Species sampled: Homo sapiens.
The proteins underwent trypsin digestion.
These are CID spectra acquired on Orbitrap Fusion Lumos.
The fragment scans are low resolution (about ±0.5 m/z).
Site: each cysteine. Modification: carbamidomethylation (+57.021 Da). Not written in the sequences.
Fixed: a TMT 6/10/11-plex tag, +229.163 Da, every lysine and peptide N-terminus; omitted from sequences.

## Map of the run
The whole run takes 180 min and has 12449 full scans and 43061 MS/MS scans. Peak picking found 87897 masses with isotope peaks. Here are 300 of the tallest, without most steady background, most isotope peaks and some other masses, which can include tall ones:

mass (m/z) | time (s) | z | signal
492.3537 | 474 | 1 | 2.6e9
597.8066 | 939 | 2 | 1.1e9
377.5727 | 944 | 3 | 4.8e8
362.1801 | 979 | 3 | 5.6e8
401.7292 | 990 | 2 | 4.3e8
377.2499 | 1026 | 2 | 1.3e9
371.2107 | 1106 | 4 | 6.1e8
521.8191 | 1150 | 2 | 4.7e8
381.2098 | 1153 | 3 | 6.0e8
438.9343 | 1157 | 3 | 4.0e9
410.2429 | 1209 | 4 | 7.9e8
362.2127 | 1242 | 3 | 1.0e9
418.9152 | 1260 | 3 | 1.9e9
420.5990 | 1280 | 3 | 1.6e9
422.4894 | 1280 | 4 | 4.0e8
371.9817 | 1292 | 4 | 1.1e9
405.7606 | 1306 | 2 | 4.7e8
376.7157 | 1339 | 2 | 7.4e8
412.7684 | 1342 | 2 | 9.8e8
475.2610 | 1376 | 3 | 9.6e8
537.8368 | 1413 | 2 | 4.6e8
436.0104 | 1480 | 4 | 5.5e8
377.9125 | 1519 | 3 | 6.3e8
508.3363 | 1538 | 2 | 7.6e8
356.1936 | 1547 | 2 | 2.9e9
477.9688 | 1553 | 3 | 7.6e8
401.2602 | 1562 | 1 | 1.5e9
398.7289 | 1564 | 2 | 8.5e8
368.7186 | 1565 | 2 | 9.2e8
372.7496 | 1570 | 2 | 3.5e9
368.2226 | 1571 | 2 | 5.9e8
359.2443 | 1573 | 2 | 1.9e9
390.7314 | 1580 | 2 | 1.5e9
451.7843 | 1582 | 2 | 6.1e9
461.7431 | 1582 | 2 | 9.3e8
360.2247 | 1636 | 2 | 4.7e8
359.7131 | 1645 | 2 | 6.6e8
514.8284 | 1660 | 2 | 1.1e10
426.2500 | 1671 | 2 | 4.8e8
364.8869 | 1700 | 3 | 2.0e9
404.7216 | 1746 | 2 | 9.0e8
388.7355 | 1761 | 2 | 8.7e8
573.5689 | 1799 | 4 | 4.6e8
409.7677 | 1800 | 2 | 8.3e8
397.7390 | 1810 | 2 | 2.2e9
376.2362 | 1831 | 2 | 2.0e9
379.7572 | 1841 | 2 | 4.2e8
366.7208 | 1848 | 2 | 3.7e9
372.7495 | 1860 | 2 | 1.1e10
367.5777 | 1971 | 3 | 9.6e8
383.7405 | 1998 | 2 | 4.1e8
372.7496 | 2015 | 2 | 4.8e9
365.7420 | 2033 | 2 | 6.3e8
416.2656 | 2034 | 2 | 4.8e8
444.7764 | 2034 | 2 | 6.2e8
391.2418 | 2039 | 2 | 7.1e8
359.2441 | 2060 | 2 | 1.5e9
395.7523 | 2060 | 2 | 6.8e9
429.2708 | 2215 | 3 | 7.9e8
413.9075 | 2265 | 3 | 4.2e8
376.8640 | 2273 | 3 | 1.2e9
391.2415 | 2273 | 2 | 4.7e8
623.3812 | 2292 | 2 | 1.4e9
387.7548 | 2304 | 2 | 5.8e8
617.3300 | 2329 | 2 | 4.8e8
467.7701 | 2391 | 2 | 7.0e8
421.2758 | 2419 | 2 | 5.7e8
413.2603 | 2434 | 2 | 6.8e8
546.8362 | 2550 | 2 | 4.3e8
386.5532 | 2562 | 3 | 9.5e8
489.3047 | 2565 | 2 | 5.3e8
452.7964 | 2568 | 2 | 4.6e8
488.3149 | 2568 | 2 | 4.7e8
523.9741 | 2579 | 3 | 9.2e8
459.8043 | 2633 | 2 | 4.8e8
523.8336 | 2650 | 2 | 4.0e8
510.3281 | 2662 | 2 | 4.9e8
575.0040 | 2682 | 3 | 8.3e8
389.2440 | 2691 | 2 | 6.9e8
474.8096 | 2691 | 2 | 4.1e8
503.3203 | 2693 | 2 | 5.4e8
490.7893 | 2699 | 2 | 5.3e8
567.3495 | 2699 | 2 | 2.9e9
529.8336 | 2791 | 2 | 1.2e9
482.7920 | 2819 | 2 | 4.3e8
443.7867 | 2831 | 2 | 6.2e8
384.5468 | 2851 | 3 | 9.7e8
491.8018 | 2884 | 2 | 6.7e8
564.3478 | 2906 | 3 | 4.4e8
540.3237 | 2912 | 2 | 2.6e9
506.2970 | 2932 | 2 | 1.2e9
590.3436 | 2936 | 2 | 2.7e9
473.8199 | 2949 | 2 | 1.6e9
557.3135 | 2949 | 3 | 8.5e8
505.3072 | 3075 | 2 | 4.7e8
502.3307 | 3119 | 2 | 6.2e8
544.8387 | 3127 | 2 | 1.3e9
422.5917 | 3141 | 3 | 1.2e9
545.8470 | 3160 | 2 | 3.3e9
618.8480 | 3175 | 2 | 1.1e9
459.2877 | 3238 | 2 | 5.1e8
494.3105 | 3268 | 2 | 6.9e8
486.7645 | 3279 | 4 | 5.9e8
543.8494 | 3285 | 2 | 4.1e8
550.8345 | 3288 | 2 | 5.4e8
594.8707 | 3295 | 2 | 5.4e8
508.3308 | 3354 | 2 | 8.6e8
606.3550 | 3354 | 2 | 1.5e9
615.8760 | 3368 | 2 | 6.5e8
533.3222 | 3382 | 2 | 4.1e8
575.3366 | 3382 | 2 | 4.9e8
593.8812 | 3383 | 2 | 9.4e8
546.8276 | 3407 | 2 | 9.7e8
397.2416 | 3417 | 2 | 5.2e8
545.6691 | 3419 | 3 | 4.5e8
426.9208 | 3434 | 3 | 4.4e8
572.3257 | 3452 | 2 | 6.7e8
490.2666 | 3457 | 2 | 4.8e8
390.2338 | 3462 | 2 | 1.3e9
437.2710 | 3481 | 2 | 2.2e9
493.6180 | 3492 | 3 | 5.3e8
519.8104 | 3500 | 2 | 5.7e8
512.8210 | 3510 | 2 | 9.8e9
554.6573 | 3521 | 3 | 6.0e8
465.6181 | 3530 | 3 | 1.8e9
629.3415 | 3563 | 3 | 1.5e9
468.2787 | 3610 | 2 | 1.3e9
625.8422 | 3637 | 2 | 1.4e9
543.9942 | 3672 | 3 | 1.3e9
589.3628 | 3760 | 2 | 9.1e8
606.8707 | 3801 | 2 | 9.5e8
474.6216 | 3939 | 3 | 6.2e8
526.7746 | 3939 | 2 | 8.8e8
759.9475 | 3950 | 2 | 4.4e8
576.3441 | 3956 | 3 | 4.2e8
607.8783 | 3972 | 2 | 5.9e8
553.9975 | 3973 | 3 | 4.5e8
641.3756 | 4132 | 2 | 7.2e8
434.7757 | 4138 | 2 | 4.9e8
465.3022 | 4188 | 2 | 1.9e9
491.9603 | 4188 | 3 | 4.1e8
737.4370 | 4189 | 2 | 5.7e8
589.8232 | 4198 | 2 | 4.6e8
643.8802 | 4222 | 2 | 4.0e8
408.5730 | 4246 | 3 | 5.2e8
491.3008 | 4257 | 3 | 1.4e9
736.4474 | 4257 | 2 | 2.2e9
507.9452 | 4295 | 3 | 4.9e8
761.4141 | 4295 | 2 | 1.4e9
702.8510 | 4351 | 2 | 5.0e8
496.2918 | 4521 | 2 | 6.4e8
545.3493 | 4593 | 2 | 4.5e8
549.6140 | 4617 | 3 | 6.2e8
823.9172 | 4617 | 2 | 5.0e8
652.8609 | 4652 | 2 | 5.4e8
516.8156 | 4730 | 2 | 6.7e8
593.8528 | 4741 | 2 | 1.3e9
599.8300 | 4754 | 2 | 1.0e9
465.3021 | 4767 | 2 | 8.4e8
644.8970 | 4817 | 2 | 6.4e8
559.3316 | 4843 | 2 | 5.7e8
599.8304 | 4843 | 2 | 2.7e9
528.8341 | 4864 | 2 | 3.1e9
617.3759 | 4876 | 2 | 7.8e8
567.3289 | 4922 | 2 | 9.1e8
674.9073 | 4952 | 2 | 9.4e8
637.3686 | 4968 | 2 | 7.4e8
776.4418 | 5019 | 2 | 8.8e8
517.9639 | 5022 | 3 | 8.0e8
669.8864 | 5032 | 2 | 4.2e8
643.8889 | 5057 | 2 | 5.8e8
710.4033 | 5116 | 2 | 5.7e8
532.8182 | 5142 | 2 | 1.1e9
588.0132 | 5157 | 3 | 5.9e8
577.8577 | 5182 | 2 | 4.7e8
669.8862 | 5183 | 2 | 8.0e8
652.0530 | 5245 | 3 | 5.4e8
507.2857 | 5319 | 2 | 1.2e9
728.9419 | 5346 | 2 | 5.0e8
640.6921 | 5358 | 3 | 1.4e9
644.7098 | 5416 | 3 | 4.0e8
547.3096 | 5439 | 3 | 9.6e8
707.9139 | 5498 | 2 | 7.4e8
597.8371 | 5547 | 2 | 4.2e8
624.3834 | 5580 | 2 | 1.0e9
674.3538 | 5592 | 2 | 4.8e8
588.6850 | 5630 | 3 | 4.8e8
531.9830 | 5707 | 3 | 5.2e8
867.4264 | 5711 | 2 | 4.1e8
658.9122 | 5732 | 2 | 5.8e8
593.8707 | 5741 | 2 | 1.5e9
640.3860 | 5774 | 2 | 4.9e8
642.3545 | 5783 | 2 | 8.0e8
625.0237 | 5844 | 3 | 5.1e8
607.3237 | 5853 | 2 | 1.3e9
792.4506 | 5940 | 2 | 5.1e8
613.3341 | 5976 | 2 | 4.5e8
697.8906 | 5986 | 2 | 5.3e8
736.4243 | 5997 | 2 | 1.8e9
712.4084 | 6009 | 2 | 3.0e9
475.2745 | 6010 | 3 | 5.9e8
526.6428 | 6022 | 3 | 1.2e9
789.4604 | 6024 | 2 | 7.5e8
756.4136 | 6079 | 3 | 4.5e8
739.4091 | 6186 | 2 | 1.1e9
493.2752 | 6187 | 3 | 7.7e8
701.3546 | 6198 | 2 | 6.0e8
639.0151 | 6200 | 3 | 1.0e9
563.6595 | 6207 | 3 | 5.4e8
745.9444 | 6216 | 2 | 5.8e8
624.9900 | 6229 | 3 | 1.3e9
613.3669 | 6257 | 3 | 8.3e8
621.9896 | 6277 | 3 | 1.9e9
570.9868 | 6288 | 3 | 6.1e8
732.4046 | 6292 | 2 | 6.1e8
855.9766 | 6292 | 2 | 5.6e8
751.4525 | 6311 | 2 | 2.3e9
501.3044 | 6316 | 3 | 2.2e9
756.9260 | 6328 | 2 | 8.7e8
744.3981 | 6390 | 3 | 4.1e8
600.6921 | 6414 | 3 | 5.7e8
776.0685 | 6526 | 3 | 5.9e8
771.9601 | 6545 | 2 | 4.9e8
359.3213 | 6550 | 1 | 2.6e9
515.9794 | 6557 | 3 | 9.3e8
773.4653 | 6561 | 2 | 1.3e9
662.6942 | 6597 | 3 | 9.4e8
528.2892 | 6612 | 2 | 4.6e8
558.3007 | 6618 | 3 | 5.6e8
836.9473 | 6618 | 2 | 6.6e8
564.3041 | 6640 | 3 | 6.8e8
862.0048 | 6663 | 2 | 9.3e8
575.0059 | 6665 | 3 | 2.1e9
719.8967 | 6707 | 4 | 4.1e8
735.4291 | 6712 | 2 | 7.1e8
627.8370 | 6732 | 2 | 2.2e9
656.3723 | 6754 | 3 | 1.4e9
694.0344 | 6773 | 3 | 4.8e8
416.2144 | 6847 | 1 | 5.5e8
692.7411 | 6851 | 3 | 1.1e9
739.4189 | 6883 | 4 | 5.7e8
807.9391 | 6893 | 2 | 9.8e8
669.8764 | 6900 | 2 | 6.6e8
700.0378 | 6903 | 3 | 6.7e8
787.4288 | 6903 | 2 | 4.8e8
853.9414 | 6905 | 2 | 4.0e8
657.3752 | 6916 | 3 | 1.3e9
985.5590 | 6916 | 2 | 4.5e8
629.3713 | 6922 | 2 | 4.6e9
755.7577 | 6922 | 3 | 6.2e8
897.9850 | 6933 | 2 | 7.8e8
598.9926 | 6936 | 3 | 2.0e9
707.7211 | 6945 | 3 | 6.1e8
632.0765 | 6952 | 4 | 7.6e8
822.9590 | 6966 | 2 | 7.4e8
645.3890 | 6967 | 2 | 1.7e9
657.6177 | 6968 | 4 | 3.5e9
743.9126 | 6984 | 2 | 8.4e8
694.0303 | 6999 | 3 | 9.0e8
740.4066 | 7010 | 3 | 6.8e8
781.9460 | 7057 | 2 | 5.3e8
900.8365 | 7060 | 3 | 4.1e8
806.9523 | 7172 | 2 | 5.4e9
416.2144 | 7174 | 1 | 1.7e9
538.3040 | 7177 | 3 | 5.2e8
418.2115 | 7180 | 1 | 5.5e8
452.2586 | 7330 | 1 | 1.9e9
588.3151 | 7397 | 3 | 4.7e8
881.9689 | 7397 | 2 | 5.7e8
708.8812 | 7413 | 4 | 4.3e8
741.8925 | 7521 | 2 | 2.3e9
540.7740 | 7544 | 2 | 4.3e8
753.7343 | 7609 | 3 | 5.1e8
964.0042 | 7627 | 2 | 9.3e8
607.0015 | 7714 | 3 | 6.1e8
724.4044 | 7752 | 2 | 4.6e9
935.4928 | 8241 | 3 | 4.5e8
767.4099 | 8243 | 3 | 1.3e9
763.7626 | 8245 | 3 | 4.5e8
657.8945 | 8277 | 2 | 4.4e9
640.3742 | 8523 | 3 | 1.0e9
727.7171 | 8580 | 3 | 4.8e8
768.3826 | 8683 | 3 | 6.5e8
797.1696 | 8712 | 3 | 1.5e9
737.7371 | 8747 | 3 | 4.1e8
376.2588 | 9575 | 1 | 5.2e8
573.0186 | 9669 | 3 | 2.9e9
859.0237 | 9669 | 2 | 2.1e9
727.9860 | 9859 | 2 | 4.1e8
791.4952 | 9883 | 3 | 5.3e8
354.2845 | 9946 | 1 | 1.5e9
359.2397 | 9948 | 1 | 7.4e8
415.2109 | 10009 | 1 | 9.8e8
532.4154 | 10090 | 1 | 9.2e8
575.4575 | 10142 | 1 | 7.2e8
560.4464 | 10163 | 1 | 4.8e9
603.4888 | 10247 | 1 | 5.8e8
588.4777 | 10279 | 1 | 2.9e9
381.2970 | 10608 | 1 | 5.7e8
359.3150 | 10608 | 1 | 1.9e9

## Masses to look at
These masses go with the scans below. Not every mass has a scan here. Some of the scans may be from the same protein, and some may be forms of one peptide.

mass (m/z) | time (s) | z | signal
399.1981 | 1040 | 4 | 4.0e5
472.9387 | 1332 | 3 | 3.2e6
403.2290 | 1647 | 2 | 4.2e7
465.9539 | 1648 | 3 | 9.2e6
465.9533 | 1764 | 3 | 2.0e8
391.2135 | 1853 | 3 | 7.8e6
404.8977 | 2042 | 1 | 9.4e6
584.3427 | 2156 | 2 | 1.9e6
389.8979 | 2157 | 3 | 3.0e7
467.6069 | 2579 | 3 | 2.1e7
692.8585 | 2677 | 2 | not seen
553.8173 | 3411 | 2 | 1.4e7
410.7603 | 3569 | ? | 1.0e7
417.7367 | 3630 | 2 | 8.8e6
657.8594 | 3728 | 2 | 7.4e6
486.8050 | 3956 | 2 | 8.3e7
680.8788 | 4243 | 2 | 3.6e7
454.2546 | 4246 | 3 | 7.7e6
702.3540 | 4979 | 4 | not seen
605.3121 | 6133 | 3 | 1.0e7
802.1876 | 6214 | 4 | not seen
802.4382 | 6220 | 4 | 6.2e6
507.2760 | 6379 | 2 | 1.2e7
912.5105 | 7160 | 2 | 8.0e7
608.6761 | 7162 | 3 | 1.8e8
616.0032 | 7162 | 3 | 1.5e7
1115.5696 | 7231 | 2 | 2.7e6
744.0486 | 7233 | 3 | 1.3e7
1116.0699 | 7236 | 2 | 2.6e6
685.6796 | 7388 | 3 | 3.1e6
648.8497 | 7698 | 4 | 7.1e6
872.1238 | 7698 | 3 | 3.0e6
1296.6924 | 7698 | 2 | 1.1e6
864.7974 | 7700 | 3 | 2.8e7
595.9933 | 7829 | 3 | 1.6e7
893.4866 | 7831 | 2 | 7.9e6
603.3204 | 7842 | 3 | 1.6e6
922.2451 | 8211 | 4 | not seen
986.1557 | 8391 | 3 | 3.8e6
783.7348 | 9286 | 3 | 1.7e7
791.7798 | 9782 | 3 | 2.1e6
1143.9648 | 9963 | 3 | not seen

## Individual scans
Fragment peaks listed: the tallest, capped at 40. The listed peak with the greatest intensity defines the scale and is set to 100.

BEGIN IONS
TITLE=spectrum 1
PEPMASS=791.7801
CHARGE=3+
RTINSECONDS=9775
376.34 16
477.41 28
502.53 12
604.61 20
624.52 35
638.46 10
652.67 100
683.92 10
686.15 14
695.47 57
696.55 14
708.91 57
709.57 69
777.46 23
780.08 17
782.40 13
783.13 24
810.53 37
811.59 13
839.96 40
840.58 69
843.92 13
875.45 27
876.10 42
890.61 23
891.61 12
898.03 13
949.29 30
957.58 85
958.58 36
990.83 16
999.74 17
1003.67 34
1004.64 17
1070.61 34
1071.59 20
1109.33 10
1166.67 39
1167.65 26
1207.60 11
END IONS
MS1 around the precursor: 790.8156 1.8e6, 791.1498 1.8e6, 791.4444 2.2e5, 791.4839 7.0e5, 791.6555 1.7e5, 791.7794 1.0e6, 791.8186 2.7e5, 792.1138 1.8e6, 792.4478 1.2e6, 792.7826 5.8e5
Explained peaks: 376.34: y1 | 477.41: y2 | 624.52: y3 | 695.47: y4 | 810.53: y5 | 957.58: y6 | 1070.61: y7 | 1207.60: y8 | 604.61: y8^2+ | 686.15: y9^2+ | 777.46: b5 | 890.61: b6 | 1003.67: b7 | 502.53: b7^2+ | 1166.67: b8 | 652.67: b9^2+ | 708.91: b10^2+ | 782.40: b11^2+ | 839.96: b12^2+ | 875.45: b13^2+ | 949.29: b14^2+ | 999.74: b15^2+ | 990.83: b15-18^2+ | 696.55: y4 M+1 | 811.59: y5 M+1 | 891.61: b6 M+1 | 958.58: y6 M+1 | 1004.64: b7 M+1 | 1071.59: y7 M+1 | 1167.65: b8 M+1
Ranking:
  IFSAEIIYHLFDAFTK [99%]

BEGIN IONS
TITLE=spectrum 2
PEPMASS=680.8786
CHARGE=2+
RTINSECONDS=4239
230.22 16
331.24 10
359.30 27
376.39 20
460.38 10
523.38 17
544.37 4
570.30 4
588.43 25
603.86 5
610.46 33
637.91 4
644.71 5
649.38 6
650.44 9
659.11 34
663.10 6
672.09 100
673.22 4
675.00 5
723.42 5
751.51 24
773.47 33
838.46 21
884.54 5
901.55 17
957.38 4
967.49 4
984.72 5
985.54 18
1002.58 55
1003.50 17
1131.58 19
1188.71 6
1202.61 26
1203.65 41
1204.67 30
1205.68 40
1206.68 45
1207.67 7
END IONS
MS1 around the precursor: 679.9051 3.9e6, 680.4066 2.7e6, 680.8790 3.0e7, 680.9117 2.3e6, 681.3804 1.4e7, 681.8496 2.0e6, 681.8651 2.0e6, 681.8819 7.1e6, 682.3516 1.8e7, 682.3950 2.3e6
Explained peaks: 376.39: y1 | 523.38: y2 | 610.46: y3 | 773.47: y4 | 901.55: y5 | 1002.58: y6 | 359.30: b1 | 460.38: b2 | 588.43: b3 | 751.51: b4 | 838.46: b5 | 985.54: b6 | 884.54: y5-17 | 984.72: y6-18 | 570.30: b3-18 | 967.49: b6-18 | 331.24: a1 | 723.42: a4 | 672.09: p-18^2+ | 1003.50: y6 M+1
Ranking:
  ETQYSFK [99%]

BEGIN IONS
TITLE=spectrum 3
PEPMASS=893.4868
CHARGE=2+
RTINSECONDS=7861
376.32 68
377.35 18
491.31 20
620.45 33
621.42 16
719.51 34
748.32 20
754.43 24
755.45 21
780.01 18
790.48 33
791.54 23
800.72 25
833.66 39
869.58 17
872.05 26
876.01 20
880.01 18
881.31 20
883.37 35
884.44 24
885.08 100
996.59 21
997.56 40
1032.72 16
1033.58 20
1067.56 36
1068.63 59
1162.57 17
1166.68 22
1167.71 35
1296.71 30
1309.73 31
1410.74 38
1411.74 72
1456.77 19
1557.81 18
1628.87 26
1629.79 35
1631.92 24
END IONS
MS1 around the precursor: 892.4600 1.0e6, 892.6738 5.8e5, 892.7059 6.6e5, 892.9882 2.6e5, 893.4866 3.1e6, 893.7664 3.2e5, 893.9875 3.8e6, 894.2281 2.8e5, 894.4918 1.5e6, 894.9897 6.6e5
Explained peaks: 376.32: y1 | 491.31: y2 | 620.45: y3 | 719.51: y4 | 790.48: y5 | 1032.72: y7 | 754.43: b4 | 883.37: b5 | 996.59: b6 | 1067.56: b7 | 1166.68: b8 | 1410.74: b10 | 377.35: y1 M+1 | 621.42: y3 M+1
Ranking:
  TFFEELAVEDK [99%]

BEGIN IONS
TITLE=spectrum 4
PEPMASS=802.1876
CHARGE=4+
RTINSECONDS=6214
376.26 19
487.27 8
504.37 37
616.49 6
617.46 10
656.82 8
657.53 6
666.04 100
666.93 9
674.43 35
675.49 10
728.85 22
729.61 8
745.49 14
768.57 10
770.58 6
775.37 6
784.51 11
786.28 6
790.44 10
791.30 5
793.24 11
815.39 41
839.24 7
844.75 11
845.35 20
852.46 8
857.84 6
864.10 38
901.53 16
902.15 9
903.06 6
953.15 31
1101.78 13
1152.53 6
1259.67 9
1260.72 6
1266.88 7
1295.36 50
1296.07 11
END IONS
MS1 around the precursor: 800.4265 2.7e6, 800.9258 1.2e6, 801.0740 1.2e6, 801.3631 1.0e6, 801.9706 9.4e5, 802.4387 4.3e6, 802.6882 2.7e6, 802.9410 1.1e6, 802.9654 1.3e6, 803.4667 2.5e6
Explained peaks: 376.26: y1 | 504.37: y2 | 617.46: y3 | 674.43: y4 | 745.49: y5 | 616.49: b9^2+ | 666.04: b10^2+ | 953.15: b16^2+ | 1101.78: b19^2+ | 1266.88: b23^2+ | 1295.36: b24^2+ | 487.27: y2-17 | 657.53: y4-17 | 675.49: y4 M+1
Ranking:
  RQDDLISSSVPSTTSTPTVTSAAGLQK [90%]

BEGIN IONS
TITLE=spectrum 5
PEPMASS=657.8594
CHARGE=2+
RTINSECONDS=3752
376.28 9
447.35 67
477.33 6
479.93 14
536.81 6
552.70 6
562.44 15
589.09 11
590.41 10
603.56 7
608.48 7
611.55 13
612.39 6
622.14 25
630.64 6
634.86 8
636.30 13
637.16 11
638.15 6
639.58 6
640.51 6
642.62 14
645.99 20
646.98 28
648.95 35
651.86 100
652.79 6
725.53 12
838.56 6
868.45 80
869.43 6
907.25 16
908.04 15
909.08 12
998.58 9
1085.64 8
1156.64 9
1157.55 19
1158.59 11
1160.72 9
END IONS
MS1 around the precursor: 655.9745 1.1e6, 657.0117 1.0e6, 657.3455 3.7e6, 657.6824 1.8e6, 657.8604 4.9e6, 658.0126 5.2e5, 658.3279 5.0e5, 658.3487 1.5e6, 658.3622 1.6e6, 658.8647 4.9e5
Explained peaks: 376.28: y1 | 447.35: y2 | 562.44: y3 | 725.53: y4 | 838.56: y5 | 998.58: y6 | 477.33: b2 | 590.41: b3 | 868.45: b5 | 648.95: p-18^2+ | 869.43: b5 M+1
Ranking:
  SCIYDAK [99%]

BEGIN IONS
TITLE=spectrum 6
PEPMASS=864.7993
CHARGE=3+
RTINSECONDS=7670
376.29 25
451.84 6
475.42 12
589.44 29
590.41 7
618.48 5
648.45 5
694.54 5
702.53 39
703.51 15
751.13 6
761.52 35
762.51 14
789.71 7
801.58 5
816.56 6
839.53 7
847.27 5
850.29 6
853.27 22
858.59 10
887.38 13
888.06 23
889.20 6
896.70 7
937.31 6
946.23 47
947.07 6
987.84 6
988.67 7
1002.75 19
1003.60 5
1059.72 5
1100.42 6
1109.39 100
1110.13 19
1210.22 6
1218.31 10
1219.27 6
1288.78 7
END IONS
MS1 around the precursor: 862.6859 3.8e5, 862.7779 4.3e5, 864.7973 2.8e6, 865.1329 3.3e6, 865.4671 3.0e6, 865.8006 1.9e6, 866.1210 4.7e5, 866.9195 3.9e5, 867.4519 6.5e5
Explained peaks: 376.29: y1 | 475.42: y2 | 589.44: y3 | 702.53: y4 | 801.58: y5 | 648.45: b4 | 761.52: b5 | 1288.78: b10 | 896.70: b15^2+ | 946.23: b16^2+ | 1002.75: b17^2+ | 1059.72: b18^2+ | 1109.39: b19^2+ | 751.13: b12-18^2+ | 887.38: b15-18^2+ | 858.59: y6 or b6 | 590.41: y3 M+1 | 703.51: y4 M+1 | 762.51: b5 M+1
Ranking:
  VTFALPDDAETEDTGVLNVK [90%]

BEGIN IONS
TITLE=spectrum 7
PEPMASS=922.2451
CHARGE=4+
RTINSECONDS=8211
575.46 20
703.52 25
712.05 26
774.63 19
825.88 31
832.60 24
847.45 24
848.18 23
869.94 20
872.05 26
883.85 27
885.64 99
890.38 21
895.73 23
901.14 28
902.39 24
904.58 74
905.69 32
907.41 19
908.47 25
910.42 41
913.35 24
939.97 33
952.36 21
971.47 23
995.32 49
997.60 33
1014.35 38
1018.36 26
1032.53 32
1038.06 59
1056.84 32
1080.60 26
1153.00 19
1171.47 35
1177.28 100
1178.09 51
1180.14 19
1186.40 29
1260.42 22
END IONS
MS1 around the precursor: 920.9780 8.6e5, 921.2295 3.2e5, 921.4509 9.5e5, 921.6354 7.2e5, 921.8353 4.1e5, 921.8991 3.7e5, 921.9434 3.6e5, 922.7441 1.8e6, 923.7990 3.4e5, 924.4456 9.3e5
Explained peaks: 575.46: y4 | 703.52: y6 | 832.60: y7 | 712.05: y13^2+ | 825.88: y15^2+ | 883.85: y16^2+ | 939.97: y17^2+ | 997.60: y18^2+ | 885.64: y22^3+ | 1032.53: b5 | 904.58: b10^2+ | 1260.42: b17^2+ | 995.32: b21^3+ | 1014.35: b22^3+ | 1038.06: b23^3+
Ranking:
  NKSEDSTKDDIDLDALAAEIEGAGAAK and a sodium ion in place of a proton (+21.982 Da), position not fixed by the fragments [85%]

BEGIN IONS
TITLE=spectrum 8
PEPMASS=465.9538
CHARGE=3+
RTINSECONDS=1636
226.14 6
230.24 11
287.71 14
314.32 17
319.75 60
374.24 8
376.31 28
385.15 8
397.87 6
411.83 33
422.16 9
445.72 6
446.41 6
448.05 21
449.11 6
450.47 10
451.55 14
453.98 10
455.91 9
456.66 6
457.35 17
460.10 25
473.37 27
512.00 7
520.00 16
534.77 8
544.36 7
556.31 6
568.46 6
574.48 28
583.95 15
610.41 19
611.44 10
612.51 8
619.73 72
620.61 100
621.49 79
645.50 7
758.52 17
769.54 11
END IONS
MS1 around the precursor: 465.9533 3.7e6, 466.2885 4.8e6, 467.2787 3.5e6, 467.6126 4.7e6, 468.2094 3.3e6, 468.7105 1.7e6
Explained peaks: 376.31: y1 | 574.48: y3 | 287.71: y3^2+ | 645.50: y4 | 758.52: y5 | 319.75: b3^2+ | 411.83: b5^2+ | 556.31: y3-18 | 314.32: y4-18^2+ | 610.41: a3
Ranking:
  RHDLAPTK [98%]

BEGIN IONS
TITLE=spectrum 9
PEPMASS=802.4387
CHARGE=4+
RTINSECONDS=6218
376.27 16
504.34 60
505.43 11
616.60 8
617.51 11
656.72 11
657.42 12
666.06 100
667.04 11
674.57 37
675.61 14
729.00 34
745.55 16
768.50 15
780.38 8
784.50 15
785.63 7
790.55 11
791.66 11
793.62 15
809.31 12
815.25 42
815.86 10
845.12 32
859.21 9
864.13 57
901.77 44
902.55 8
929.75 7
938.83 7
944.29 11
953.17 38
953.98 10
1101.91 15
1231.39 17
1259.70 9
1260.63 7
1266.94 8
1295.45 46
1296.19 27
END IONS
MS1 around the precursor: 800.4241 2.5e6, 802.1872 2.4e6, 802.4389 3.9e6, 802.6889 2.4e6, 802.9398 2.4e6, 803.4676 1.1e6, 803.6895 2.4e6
Explained peaks: 376.27: y1 | 504.34: y2 | 617.51: y3 | 674.57: y4 | 938.83: y17^2+ | 616.60: b9^2+ | 666.06: b10^2+ | 859.21: b14^2+ | 953.17: b16^2+ | 1101.91: b19^2+ | 1266.94: b23^2+ | 1295.45: b24^2+ | 657.42: y4-17 | 929.75: y17-18^2+ | 745.55: y5 or y13^2+ | 505.43: y2 M+1 | 675.61: y4 M+1
Ranking:
  RQDDLISSSVPSTTSTPTVTSAAGLQK with an M+1 precursor [90%]

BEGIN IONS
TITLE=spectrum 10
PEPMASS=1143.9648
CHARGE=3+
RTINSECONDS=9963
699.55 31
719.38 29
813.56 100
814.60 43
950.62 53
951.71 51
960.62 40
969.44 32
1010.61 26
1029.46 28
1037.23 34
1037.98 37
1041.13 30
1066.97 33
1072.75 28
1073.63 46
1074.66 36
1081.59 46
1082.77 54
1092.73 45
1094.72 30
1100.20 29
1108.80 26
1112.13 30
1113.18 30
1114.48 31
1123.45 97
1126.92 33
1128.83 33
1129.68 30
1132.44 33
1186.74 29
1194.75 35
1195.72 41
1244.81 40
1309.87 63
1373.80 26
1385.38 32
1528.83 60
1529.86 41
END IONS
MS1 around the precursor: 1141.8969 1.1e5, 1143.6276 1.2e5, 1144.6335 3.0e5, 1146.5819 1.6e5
Explained peaks: 813.56: y7 | 950.62: y8 | 1081.59: y9 | 1194.75: y10 | 1029.46: y18^2+ | 719.38: b5 | 960.62: b8 | 1073.63: b9 | 1186.74: b10 | 969.44: b17^2+ | 814.60: y7 M+1 | 1074.66: b9 M+1
Ranking:
  AFTLGLAGLLGEGVFNFGELLMHPVLESLR [90%]

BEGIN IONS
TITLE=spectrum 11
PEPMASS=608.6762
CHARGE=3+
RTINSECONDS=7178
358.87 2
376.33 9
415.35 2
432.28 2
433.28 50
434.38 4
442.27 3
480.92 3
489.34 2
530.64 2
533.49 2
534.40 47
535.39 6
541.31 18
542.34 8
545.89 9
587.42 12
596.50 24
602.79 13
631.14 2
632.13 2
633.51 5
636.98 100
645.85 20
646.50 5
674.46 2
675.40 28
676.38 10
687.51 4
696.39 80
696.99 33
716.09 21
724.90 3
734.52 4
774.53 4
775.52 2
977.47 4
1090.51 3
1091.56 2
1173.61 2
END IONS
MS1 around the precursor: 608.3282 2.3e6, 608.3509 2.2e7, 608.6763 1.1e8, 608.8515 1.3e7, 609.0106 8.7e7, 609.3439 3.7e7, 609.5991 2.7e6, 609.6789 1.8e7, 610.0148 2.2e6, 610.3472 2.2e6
Explained peaks: 376.33: y1 | 433.28: y2 | 534.40: y3 | 633.51: y4 | 734.52: y5 | 977.47: b7 | 1090.51: b8 | 545.89: b8^2+ | 596.50: b9^2+ | 645.85: b10^2+ | 696.39: b11^2+ | 724.90: b12^2+ | 1173.61: b9-18 | 587.42: b9-18^2+ | 636.98: b10-18^2+ | 716.09: b12-18^2+ | 602.79: p-18^3+ | 434.38: y2 M+1 | 535.39: y3 M+1 | 1091.56: b8 M+1
Ranking:
  ALADDDFLTVTGK [99%]

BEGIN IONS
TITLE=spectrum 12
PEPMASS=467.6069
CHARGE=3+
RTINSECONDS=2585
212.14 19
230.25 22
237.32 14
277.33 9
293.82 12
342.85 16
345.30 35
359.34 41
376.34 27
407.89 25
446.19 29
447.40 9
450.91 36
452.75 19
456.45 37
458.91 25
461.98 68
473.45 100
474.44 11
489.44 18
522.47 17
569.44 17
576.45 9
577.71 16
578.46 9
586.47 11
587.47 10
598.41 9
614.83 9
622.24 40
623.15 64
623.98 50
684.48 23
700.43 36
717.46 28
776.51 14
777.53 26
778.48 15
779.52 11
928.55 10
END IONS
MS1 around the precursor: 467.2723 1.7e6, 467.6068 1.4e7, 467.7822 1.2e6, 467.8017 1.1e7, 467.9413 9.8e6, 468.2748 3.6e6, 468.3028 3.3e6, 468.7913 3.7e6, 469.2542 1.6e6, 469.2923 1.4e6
Explained peaks: 376.34: y1 | 473.45: y2 | 237.32: y2^2+ | 684.48: y4 | 342.85: y4^2+ | 586.47: b3 | 293.82: b3^2+ | 717.46: b4 | 359.34: b4^2+ | 407.89: b5^2+ | 928.55: b6 | 569.44: y3-18 or b3-17 | 461.98: p-18^3+ | 474.44: y2 M+1
Ranking:
  REAMPNPK [99%]

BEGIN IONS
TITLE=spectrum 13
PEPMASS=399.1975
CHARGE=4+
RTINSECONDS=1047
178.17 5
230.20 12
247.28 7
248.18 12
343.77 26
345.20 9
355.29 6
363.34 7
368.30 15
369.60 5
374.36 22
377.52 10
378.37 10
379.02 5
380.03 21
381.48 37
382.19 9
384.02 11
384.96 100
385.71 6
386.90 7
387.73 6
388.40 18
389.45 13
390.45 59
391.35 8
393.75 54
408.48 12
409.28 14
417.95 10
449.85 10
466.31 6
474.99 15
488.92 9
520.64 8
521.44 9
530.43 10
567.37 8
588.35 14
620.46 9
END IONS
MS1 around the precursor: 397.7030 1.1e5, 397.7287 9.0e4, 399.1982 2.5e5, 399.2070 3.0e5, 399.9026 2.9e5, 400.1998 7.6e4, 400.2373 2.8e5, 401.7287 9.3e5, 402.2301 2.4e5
Explained peaks: no assignments
Ranking: unknown

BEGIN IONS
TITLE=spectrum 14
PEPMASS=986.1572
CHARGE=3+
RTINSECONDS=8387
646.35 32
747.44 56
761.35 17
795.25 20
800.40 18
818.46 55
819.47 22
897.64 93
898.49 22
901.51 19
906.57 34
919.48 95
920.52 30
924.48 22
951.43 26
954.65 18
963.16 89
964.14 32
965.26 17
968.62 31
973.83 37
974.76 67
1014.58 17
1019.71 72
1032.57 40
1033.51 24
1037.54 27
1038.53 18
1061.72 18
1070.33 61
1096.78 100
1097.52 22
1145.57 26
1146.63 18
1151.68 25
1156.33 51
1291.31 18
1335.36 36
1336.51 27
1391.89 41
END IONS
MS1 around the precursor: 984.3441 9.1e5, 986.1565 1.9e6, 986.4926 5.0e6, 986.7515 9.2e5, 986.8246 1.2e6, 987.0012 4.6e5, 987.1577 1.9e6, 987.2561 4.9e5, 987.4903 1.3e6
Explained peaks: 646.35: y6 | 747.44: y7 | 818.46: y8 | 919.48: y9 | 1032.57: y10 | 1145.57: y11 | 761.35: b5 | 924.48: b6 | 1037.54: b7 | 1151.68: b8 | 906.57: b14^2+ | 963.16: b15^2+ | 1019.71: b16^2+ | 1070.33: b17^2+ | 1156.33: b19^2+ | 1335.36: b23^2+ | 1391.89: b24^2+ | 800.40: y8-18 | 901.51: y9-18 | 1014.58: y10-18 | 897.64: b14-18^2+ | 1096.78: b18-18^2+ | 819.47: y8 M+1 | 920.52: y9 M+1 | 1033.51: y10 M+1 | 1038.53: b7 M+1 | 1146.63: y11 M+1
Ranking:
  VTAMEYLNGQDCSLLLTATDDGAIR [90%]

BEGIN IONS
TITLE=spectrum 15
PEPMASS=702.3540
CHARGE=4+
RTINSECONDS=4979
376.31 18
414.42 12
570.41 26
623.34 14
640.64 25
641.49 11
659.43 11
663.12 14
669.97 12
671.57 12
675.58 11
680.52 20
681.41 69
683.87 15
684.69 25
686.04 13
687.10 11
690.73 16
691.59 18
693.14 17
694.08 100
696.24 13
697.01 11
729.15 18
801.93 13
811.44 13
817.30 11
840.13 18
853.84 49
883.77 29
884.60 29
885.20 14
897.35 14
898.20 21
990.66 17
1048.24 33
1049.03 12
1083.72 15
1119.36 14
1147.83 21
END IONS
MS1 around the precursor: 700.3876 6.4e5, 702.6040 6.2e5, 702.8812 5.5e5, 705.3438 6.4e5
Explained peaks: 376.31: y1 | 570.41: y3 | 414.42: y6^2+ | 623.34: b3 | 840.13: b11^2+ | 897.35: b12^2+ | 990.66: b14^2+ | 1048.24: b15^2+ | 1119.36: b17^2+ | 1147.83: b18^2+ | 1083.72: b16^2+ or y17-18^2+
Ranking:
  MFDKGPEQTADDADDAAGHK [99%]

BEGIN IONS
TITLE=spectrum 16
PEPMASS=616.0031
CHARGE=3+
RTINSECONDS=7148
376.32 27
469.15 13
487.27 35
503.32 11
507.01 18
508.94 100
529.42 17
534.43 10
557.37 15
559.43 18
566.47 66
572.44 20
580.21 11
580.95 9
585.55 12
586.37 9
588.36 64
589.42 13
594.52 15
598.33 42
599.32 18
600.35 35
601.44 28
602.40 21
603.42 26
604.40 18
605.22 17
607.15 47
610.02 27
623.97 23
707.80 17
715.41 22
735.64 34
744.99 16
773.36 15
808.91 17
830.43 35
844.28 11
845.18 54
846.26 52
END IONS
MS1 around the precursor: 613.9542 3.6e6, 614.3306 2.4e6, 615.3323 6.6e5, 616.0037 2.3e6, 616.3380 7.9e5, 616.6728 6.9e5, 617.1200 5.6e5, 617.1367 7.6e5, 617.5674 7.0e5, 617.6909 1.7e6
Explained peaks: no assignments
Ranking: unassigned

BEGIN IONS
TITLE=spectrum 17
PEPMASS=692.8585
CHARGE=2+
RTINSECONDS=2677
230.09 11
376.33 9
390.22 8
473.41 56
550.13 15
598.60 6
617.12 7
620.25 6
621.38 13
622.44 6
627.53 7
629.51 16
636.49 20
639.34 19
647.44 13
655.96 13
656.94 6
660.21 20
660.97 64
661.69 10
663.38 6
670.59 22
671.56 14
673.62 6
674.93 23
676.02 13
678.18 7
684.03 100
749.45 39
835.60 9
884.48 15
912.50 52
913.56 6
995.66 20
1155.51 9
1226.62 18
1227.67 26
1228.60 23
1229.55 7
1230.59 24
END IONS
Explained peaks: 376.33: y1 | 473.41: y2 | 636.49: y3 | 835.60: y5 | 995.66: y6 | 390.22: b1 | 621.38: b3 | 749.45: b4 | 912.50: b5 | 884.48: a5 | 684.03: p-18^2+ | 622.44: b3 M+1 | 913.56: b5 M+1
Ranking:
  CCAQYPK [99%]

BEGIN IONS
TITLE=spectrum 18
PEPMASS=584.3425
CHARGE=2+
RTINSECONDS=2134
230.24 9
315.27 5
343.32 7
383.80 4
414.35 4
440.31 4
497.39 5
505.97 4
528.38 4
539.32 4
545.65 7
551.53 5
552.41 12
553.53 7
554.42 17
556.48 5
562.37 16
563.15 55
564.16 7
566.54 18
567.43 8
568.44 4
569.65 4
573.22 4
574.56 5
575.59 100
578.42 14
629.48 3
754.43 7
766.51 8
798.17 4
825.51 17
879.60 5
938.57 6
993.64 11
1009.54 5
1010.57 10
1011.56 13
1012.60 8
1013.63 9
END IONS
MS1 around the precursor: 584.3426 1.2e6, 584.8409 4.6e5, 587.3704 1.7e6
Explained peaks: 539.32: y4 | 754.43: y6 | 825.51: y7 | 343.32: b1 | 414.35: b2 | 528.38: b3 | 629.48: b4 | 766.51: b5 | 383.80: b5^2+ | 879.60: b6 | 993.64: b7 | 497.39: b7^2+ | 315.27: a1 | 575.59: p-18^2+
Ranking:
  IANTHLNR [99%]

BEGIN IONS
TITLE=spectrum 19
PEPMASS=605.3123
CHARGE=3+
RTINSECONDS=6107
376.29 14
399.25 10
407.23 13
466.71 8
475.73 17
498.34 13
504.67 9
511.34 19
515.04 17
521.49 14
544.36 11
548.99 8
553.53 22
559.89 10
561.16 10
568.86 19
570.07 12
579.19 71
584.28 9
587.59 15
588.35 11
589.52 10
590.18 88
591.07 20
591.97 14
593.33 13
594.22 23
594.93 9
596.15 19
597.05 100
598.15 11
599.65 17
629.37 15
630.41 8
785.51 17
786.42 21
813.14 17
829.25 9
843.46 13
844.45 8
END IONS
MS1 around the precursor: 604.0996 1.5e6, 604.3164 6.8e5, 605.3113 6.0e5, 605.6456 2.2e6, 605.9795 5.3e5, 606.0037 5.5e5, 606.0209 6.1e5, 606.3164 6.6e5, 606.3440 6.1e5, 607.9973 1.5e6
Explained peaks: 399.25: y3 | 498.34: y4 | 629.37: y5 | 785.51: y7 | 515.04: y9^2+ | 786.42: b5 | 843.46: b6 | 593.33: b9^2+ | 599.65: p-18^3+ | 844.45: b6 M+1
Ranking:
  LAQEN[Deamidated]GWGVMVSHR [60%]

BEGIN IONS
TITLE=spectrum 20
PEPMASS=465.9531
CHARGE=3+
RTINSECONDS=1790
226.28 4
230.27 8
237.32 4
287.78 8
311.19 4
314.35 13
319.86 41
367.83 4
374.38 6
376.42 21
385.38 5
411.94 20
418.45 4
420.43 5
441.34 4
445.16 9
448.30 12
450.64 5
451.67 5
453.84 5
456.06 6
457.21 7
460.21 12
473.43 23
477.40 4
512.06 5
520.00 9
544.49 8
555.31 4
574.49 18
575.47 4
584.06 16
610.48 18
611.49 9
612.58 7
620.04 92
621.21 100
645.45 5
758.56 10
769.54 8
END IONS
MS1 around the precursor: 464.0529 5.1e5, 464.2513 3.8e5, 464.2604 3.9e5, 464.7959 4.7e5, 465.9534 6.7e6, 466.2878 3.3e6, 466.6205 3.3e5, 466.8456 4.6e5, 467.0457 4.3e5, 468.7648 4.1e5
Same precursor as scan 8, but 3 min later. Recurring here: that scan's b3^2+, b5^2+, y3, y3^2+, y4 and y5.
Explained peaks: 477.40: y2 | 574.49: y3 | 287.78: y3^2+ | 645.45: y4 | 758.56: y5 | 319.86: b3^2+ | 411.94: b5^2+ | 314.35: y4-18^2+ | 610.48: a3 | 376.42: y1 or b4^2+ | 575.47: y3 M+1
Ranking:
  RHDLAPTK [98%]

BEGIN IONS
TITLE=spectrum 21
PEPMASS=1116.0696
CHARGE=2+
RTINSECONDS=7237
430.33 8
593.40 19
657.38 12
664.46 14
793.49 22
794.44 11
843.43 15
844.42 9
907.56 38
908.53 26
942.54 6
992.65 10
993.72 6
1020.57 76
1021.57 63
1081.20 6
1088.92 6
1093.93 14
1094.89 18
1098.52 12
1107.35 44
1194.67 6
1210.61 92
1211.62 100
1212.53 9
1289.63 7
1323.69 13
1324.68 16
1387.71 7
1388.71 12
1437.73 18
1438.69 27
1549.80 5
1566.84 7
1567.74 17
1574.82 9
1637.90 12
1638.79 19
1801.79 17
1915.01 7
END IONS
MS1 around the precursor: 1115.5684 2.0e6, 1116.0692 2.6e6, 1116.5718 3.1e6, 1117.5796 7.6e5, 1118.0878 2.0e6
Explained peaks: 657.38: y5 | 843.43: y7 | 942.54: y8 | 1211.62: y11 | 1324.68: y12 | 1438.69: y13 | 1567.74: y14 | 1638.79: y15 | 1801.79: y16 | 1915.01: y17 | 430.33: b2 | 593.40: b3 | 664.46: b4 | 793.49: b5 | 907.56: b6 | 1020.57: b7 | 1289.63: b10 | 1388.71: b11 | 1574.82: b13 | 1194.67: y11-17 | 1549.80: y14-18 | 992.65: a7 | 1107.35: p-18^2+ | 794.44: b5 M+1 | 844.42: y7 M+1 | 908.53: b6 M+1 | 1212.53: y11 M+1
Ranking:
  SLYAENLPGN[Deamidated]VGEFTAYR [70%]
  SLYAEN[Deamidated]LPGNVGEFTAYR [15%]

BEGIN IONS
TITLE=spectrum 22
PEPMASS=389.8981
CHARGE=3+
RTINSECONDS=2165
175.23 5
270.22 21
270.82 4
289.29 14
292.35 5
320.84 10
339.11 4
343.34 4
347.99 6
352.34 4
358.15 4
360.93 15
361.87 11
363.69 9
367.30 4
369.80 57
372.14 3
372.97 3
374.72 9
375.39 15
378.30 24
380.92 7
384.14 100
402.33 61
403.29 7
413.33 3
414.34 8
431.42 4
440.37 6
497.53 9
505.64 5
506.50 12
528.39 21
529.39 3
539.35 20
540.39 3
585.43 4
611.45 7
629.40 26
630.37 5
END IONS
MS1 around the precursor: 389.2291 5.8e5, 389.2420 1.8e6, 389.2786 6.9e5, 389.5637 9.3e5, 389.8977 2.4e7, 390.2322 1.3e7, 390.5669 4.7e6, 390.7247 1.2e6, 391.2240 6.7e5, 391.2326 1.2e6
The same neutral mass as scan 18, in a different charge state. Shared peaks include that scan's b1, b2, b3, b4, b7^2+ and y4.
Explained peaks: 175.23: y1 | 289.29: y2 | 402.33: y3 | 539.35: y4 | 270.22: y4^2+ | 320.84: y5^2+ | 413.33: y7^2+ | 343.34: b1 | 414.34: b2 | 528.39: b3 | 629.40: b4 | 440.37: b6^2+ | 497.53: b7^2+ | 611.45: b4-18 | 374.72: b5-18^2+ | 403.29: y3 M+1 | 529.39: b3 M+1 | 540.39: y4 M+1 | 630.37: b4 M+1
Ranking:
  IANTHLNR [99%]

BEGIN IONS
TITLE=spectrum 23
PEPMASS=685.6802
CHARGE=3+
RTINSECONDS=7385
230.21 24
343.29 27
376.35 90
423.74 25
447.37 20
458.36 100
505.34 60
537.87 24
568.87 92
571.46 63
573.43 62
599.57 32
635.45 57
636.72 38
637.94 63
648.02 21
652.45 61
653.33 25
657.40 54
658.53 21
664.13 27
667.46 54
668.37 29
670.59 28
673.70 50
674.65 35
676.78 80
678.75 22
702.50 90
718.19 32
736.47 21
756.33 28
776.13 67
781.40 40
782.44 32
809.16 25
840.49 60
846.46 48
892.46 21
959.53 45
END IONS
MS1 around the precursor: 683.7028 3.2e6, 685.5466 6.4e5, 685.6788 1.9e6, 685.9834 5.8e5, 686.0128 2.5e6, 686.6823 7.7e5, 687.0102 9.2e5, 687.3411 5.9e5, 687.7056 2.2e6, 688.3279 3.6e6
Explained peaks: 376.35: y1 | 505.34: y2 | 652.45: y3 | 781.40: y4 | 846.46: b5 | 423.74: b5^2+ | 959.53: b6 | 537.87: b7^2+ | 573.43: b8^2+ | 637.94: b9^2+ | 702.50: b10^2+ | 776.13: b11^2+ | 840.49: b12^2+ | 892.46: y5-18 | 447.37: a2 | 653.33: y3 M+1
Ranking:
  MNWNAIDAEEFEK [99%]

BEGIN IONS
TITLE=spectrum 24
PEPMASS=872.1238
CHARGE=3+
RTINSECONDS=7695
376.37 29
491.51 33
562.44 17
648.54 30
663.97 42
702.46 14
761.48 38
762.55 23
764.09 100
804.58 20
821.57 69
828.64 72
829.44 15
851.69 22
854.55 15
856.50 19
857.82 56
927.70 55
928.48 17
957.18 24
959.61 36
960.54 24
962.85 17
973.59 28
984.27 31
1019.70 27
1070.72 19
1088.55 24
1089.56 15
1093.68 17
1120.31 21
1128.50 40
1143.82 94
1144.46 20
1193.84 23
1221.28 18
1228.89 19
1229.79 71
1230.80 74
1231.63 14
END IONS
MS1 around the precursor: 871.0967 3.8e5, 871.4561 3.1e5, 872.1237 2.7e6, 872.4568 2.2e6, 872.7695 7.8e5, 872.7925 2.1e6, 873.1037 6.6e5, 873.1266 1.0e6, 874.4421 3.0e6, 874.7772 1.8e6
Against scan 6, this peptide measures about 21.97 Da heavier. The peaks in common include scan 6's b4, b5, y1 and y4. Shifted by that mass, divided by the ion's charge: scan 6's b16^2+ to 957.18, b18^2+ to 1070.72, b19^2+ to 1120.31.
Explained peaks: 376.37: y1 | 702.46: y4 | 959.61: y7 | 663.97: y10^2+ | 764.09: y12^2+ | 821.57: y13^2+ | 927.70: y15^2+ | 984.27: y16^2+ | 1019.70: y17^2+ | 1143.82: y19^2+ | 648.54: b4 | 761.48: b5 | 973.59: b7 | 1088.55: b8 | 828.64: b13^2+ | 957.18: b16^2+ | 1070.72: b18^2+ | 1120.31: b19^2+ | 762.55: b5 M+1 | 960.54: y7 M+1 | 1089.56: b8 M+1
Ranking:
  VTFALPDDAETEDTGVLNVK, carrying a sodium ion in place of a proton (+21.982 Da) at an undetermined site [90%]

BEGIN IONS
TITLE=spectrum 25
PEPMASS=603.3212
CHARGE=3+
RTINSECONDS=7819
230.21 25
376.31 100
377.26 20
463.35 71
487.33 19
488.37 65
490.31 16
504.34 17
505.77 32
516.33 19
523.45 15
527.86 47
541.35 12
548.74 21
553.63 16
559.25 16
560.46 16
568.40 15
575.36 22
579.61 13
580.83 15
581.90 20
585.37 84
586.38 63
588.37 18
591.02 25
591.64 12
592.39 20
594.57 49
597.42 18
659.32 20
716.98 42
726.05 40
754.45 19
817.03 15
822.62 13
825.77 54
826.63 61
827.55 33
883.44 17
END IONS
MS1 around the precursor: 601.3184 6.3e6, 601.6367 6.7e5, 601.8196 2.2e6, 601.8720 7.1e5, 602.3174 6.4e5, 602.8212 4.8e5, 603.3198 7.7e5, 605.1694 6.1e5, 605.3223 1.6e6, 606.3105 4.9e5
Explained peaks: no assignments
Ranking: not identified

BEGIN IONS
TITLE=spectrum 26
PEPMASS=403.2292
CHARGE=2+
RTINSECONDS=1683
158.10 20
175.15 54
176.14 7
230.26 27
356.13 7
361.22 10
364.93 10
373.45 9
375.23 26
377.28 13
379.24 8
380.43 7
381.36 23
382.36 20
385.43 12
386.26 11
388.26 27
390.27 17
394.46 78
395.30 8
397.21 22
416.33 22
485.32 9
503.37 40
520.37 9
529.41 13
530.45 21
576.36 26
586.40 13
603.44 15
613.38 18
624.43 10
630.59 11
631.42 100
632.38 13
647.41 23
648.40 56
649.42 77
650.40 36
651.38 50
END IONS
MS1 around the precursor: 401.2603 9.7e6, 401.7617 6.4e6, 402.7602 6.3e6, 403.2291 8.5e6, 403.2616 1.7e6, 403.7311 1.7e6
Explained peaks: no assignments
Ranking: no confident match

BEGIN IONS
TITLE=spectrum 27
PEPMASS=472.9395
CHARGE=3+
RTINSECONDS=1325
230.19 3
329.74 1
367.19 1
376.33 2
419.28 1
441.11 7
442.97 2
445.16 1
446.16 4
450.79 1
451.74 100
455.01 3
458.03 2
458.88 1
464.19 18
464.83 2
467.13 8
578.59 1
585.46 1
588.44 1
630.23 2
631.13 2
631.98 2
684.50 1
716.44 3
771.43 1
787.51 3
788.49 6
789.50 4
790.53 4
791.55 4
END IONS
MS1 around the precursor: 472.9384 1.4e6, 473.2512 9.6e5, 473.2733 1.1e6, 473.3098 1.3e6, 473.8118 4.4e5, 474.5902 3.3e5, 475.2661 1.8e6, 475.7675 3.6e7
Explained peaks: 376.33: y1 | 451.74: y6^2+ | 716.44: b4-17 | 464.19: b6-17^2+ or b6-18^2+ | 467.13: p-18^3+
Ranking:
  REAM[Oxidation]PNPK [70%]

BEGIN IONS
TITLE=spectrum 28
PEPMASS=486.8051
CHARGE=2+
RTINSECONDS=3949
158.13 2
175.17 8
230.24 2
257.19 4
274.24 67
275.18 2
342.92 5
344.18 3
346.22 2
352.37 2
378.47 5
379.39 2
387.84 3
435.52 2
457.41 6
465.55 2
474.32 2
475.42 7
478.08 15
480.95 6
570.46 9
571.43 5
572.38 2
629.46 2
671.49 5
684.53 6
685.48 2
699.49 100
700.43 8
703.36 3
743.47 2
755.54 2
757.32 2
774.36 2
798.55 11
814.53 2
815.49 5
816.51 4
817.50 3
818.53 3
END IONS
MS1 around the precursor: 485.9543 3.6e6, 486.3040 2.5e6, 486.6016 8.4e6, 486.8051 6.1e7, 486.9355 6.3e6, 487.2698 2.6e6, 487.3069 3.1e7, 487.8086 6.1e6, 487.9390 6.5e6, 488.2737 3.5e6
Explained peaks: 175.17: y1 | 274.24: y2 | 699.49: b5 | 798.55: b6 | 257.19: y2-17 | 671.49: a5 | 478.08: p-18^2+ | 700.43: b5 M+1
Ranking:
  IELGGVR [40%]
  ASSPLLR [15%]

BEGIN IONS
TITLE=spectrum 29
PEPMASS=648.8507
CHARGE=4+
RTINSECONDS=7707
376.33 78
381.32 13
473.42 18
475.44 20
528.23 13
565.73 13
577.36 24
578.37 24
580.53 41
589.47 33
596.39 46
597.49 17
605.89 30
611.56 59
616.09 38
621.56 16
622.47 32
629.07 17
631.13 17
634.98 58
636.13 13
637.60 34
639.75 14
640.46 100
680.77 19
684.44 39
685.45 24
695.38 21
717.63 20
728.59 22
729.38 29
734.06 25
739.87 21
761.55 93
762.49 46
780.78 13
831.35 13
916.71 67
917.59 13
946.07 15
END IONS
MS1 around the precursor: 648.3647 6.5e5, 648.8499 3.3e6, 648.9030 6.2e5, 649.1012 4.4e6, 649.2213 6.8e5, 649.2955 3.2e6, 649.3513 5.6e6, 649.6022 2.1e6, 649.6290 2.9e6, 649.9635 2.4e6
The same neutral mass as scan 6, in a different charge state. Shared peaks include that scan's b5, b16^2+, y1, y2 and y3.
Explained peaks: 376.33: y1 | 475.44: y2 | 589.47: y3 | 717.63: y11^2+ | 916.71: y15^2+ | 577.36: b3 | 761.55: b5 | 695.38: b11^2+ | 946.07: b16^2+ | 684.44: y4-18 | 762.49: b5 M+1
Ranking:
  VTFALPDDAETEDTGVLNVK [90%]

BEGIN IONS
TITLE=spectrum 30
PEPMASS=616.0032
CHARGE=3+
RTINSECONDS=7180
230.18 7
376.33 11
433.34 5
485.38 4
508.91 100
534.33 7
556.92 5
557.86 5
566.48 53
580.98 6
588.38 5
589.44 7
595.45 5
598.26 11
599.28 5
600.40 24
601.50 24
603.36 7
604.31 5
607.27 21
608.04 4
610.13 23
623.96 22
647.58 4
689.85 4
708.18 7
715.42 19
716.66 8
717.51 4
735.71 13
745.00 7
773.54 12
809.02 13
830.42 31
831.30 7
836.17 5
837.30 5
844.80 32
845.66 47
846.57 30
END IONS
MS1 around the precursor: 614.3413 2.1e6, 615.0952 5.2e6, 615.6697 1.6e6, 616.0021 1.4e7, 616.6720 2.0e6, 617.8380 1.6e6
Relative to scan 11, this peptide measures about 21.98 Da heavier. Shared peaks include that scan's y1, y2 and y3. Shifted by that mass, divided by the ion's charge: that scan's b8^2+ to 556.92, b9^2+ to 607.27, b12^2+ to 735.71.
Explained peaks: 376.33: y1 | 433.34: y2 | 534.33: y3 | 566.48: y8^2+ | 623.96: y9^2+ | 773.54: y12^2+ | 485.38: b3 | 600.40: b4 | 715.42: b5 | 556.92: b8^2+ | 607.27: b9^2+ | 735.71: b12^2+ | 598.26: b9-18^2+ | 610.13: p-18^3+
Ranking:
  ALADDDFLTVTGK with a sodium ion in place of a proton (+21.982 Da); the site is not settled [90%]

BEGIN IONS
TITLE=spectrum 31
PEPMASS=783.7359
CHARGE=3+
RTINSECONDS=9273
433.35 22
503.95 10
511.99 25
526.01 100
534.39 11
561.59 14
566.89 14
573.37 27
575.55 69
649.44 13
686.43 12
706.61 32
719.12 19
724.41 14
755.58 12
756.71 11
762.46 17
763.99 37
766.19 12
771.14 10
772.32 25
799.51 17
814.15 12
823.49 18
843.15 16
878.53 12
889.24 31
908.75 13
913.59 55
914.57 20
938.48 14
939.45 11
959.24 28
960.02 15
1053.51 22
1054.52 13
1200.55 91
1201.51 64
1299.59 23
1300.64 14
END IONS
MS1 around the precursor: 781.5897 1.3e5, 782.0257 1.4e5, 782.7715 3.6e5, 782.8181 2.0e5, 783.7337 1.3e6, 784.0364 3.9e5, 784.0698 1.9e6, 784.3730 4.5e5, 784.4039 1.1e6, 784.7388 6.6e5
Explained peaks: 724.41: y6 | 823.49: y7 | 938.48: y8 | 1053.51: y9 | 1200.55: y10 | 1299.59: y11 | 719.12: y12^2+ | 889.24: y15^2+ | 573.37: b3 | 686.43: b4 | 799.51: b5 | 913.59: b6 | 526.01: b7^2+ | 575.55: b8^2+ | 706.61: b10^2+ | 763.99: b11^2+ | 914.57: b6 M+1 | 939.45: y8 M+1 | 1054.52: y9 M+1 | 1201.51: y10 M+1 | 1300.64: y11 M+1
Ranking:
  EVDILNHVFDDVESFVSR [99%]

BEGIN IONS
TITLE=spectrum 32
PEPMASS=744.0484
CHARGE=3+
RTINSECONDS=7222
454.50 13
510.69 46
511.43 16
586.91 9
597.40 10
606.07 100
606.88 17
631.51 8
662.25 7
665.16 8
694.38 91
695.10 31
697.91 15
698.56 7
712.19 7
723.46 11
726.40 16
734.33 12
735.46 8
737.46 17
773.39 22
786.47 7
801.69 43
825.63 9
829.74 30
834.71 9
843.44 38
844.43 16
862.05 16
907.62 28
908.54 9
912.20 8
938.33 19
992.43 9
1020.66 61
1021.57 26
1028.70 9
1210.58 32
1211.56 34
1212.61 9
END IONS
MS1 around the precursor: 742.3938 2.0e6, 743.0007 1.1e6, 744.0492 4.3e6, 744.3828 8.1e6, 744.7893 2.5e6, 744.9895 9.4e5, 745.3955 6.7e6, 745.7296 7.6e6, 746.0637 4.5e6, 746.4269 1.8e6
Explained peaks: 786.47: y6 | 843.44: y7 | 1210.58: y11 | 606.07: y11^2+ | 662.25: y12^2+ | 907.62: b6 | 454.50: b6^2+ | 1020.66: b7 | 694.38: b11^2+ | 1028.70: b17^2+ | 938.33: b16-18^2+ | 844.43: y7 M+1 | 908.54: b6 M+1 | 1021.57: b7 M+1
Ranking:
  SLYAENLPGNVGEFTAYR [90%]

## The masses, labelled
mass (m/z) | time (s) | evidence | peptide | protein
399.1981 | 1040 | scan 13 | no label | -
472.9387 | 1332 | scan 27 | REAM[Oxidation]PNPK (uncertain) | KIF23, if the peptide is right
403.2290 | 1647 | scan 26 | no label | -
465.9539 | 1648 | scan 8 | RHDLAPTK | LENG8
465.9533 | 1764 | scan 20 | RHDLAPTK | LENG8
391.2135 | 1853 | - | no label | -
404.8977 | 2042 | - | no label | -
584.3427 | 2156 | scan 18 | IANTHLNR | KIF23
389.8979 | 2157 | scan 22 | IANTHLNR | KIF23
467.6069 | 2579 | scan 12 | REAMPNPK | KIF23
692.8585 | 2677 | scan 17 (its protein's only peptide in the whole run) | CCAQYPK | CMC4 (rests on one peptide)
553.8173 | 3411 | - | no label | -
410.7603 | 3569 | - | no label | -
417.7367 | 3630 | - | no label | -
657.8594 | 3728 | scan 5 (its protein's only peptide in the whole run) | SCIYDAK | P2RX4 (rests on one peptide)
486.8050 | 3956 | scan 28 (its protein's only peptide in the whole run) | IELGGVR (only a guess) | DNAH17, if the peptide is right (rests on one peptide)
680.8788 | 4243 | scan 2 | ETQYSFK | KIF23
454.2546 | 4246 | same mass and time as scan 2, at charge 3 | ETQYSFK | KIF23
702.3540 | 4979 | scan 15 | MFDKGPEQTADDADDAAGHK | RPTOR
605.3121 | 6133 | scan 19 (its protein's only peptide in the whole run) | LAQEN[Deamidated]GWGVMVSHR (uncertain) | ENO2, if the peptide is right (rests on one peptide)
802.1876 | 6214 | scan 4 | RQDDLISSSVPSTTSTPTVTSAAGLQK | PPP1R12A
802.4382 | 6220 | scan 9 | RQDDLISSSVPSTTSTPTVTSAAGLQK with an M+1 precursor | PPP1R12A
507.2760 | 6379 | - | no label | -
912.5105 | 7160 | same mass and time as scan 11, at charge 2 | ALADDDFLTVTGK | MCM4
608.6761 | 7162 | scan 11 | ALADDDFLTVTGK | MCM4
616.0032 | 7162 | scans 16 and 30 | ALADDDFLTVTGK, carrying a sodium ion in place of a proton (+21.982 Da) at an undetermined site | MCM4
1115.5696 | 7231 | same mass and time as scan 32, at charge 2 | SLYAENLPGNVGEFTAYR | LENG8
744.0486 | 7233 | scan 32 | SLYAENLPGNVGEFTAYR | LENG8
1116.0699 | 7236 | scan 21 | SLYAENLPGN[Deamidated]VGEFTAYR (uncertain) | LENG8
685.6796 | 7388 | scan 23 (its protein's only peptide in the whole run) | MNWNAIDAEEFEK | TTC21B (rests on one peptide)
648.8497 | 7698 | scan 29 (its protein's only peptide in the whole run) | VTFALPDDAETEDTGVLNVK | MPHOSPH10 (rests on one peptide)
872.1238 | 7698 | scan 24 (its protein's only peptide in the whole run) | VTFALPDDAETEDTGVLNVK plus a sodium ion in place of a proton (+21.982 Da), site not determined | MPHOSPH10 (rests on one peptide)
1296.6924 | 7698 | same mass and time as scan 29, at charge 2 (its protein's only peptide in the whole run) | VTFALPDDAETEDTGVLNVK | MPHOSPH10 (rests on one peptide)
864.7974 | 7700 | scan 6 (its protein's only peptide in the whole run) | VTFALPDDAETEDTGVLNVK | MPHOSPH10 (rests on one peptide)
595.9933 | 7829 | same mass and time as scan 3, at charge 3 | TFFEELAVEDK | ABCF1
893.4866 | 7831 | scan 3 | TFFEELAVEDK | ABCF1
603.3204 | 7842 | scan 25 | no label | -
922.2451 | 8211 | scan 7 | NKSEDSTKDDIDLDALAAEIEGAGAAK and a sodium ion in place of a proton (+21.982 Da), position not fixed by the fragments | EIF5B
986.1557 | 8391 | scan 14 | VTAMEYLNGQDCSLLLTATDDGAIR | RPTOR
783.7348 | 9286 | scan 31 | EVDILNHVFDDVESFVSR | EPS8L1
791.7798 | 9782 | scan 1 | IFSAEIIYHLFDAFTK | EIF5B
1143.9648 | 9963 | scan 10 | AFTLGLAGLLGEGVFNFGELLMHPVLESLR | PSMD13

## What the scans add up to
- Scans 1 and 7: 2 peptides of Eukaryotic translation initiation factor 5B (EIF5B, O60841). These scans cover residues 7-33 and 1056-1071 of its 1220 residues.
- Scans 2, 12, 18 and 22: 3 peptides of Kinesin-like protein KIF23 (KIF23, Q02241). These scans cover residues 70-76, 176-183 and 289-296 of its 960 residues. Scan 27 may belong here too.
- Scans 8, 20, 21 and 32: 2 peptides of Leukocyte receptor cluster member 8 (LENG8, Q96PV6). These scans cover residues 482-489 and 649-666 of its 800 residues.
- Scans 14 and 15: 2 peptides of Regulatory-associated protein of mTOR (RPTOR, Q8N122). These scans cover residues 929-948 and 1070-1094 of its 1335 residues.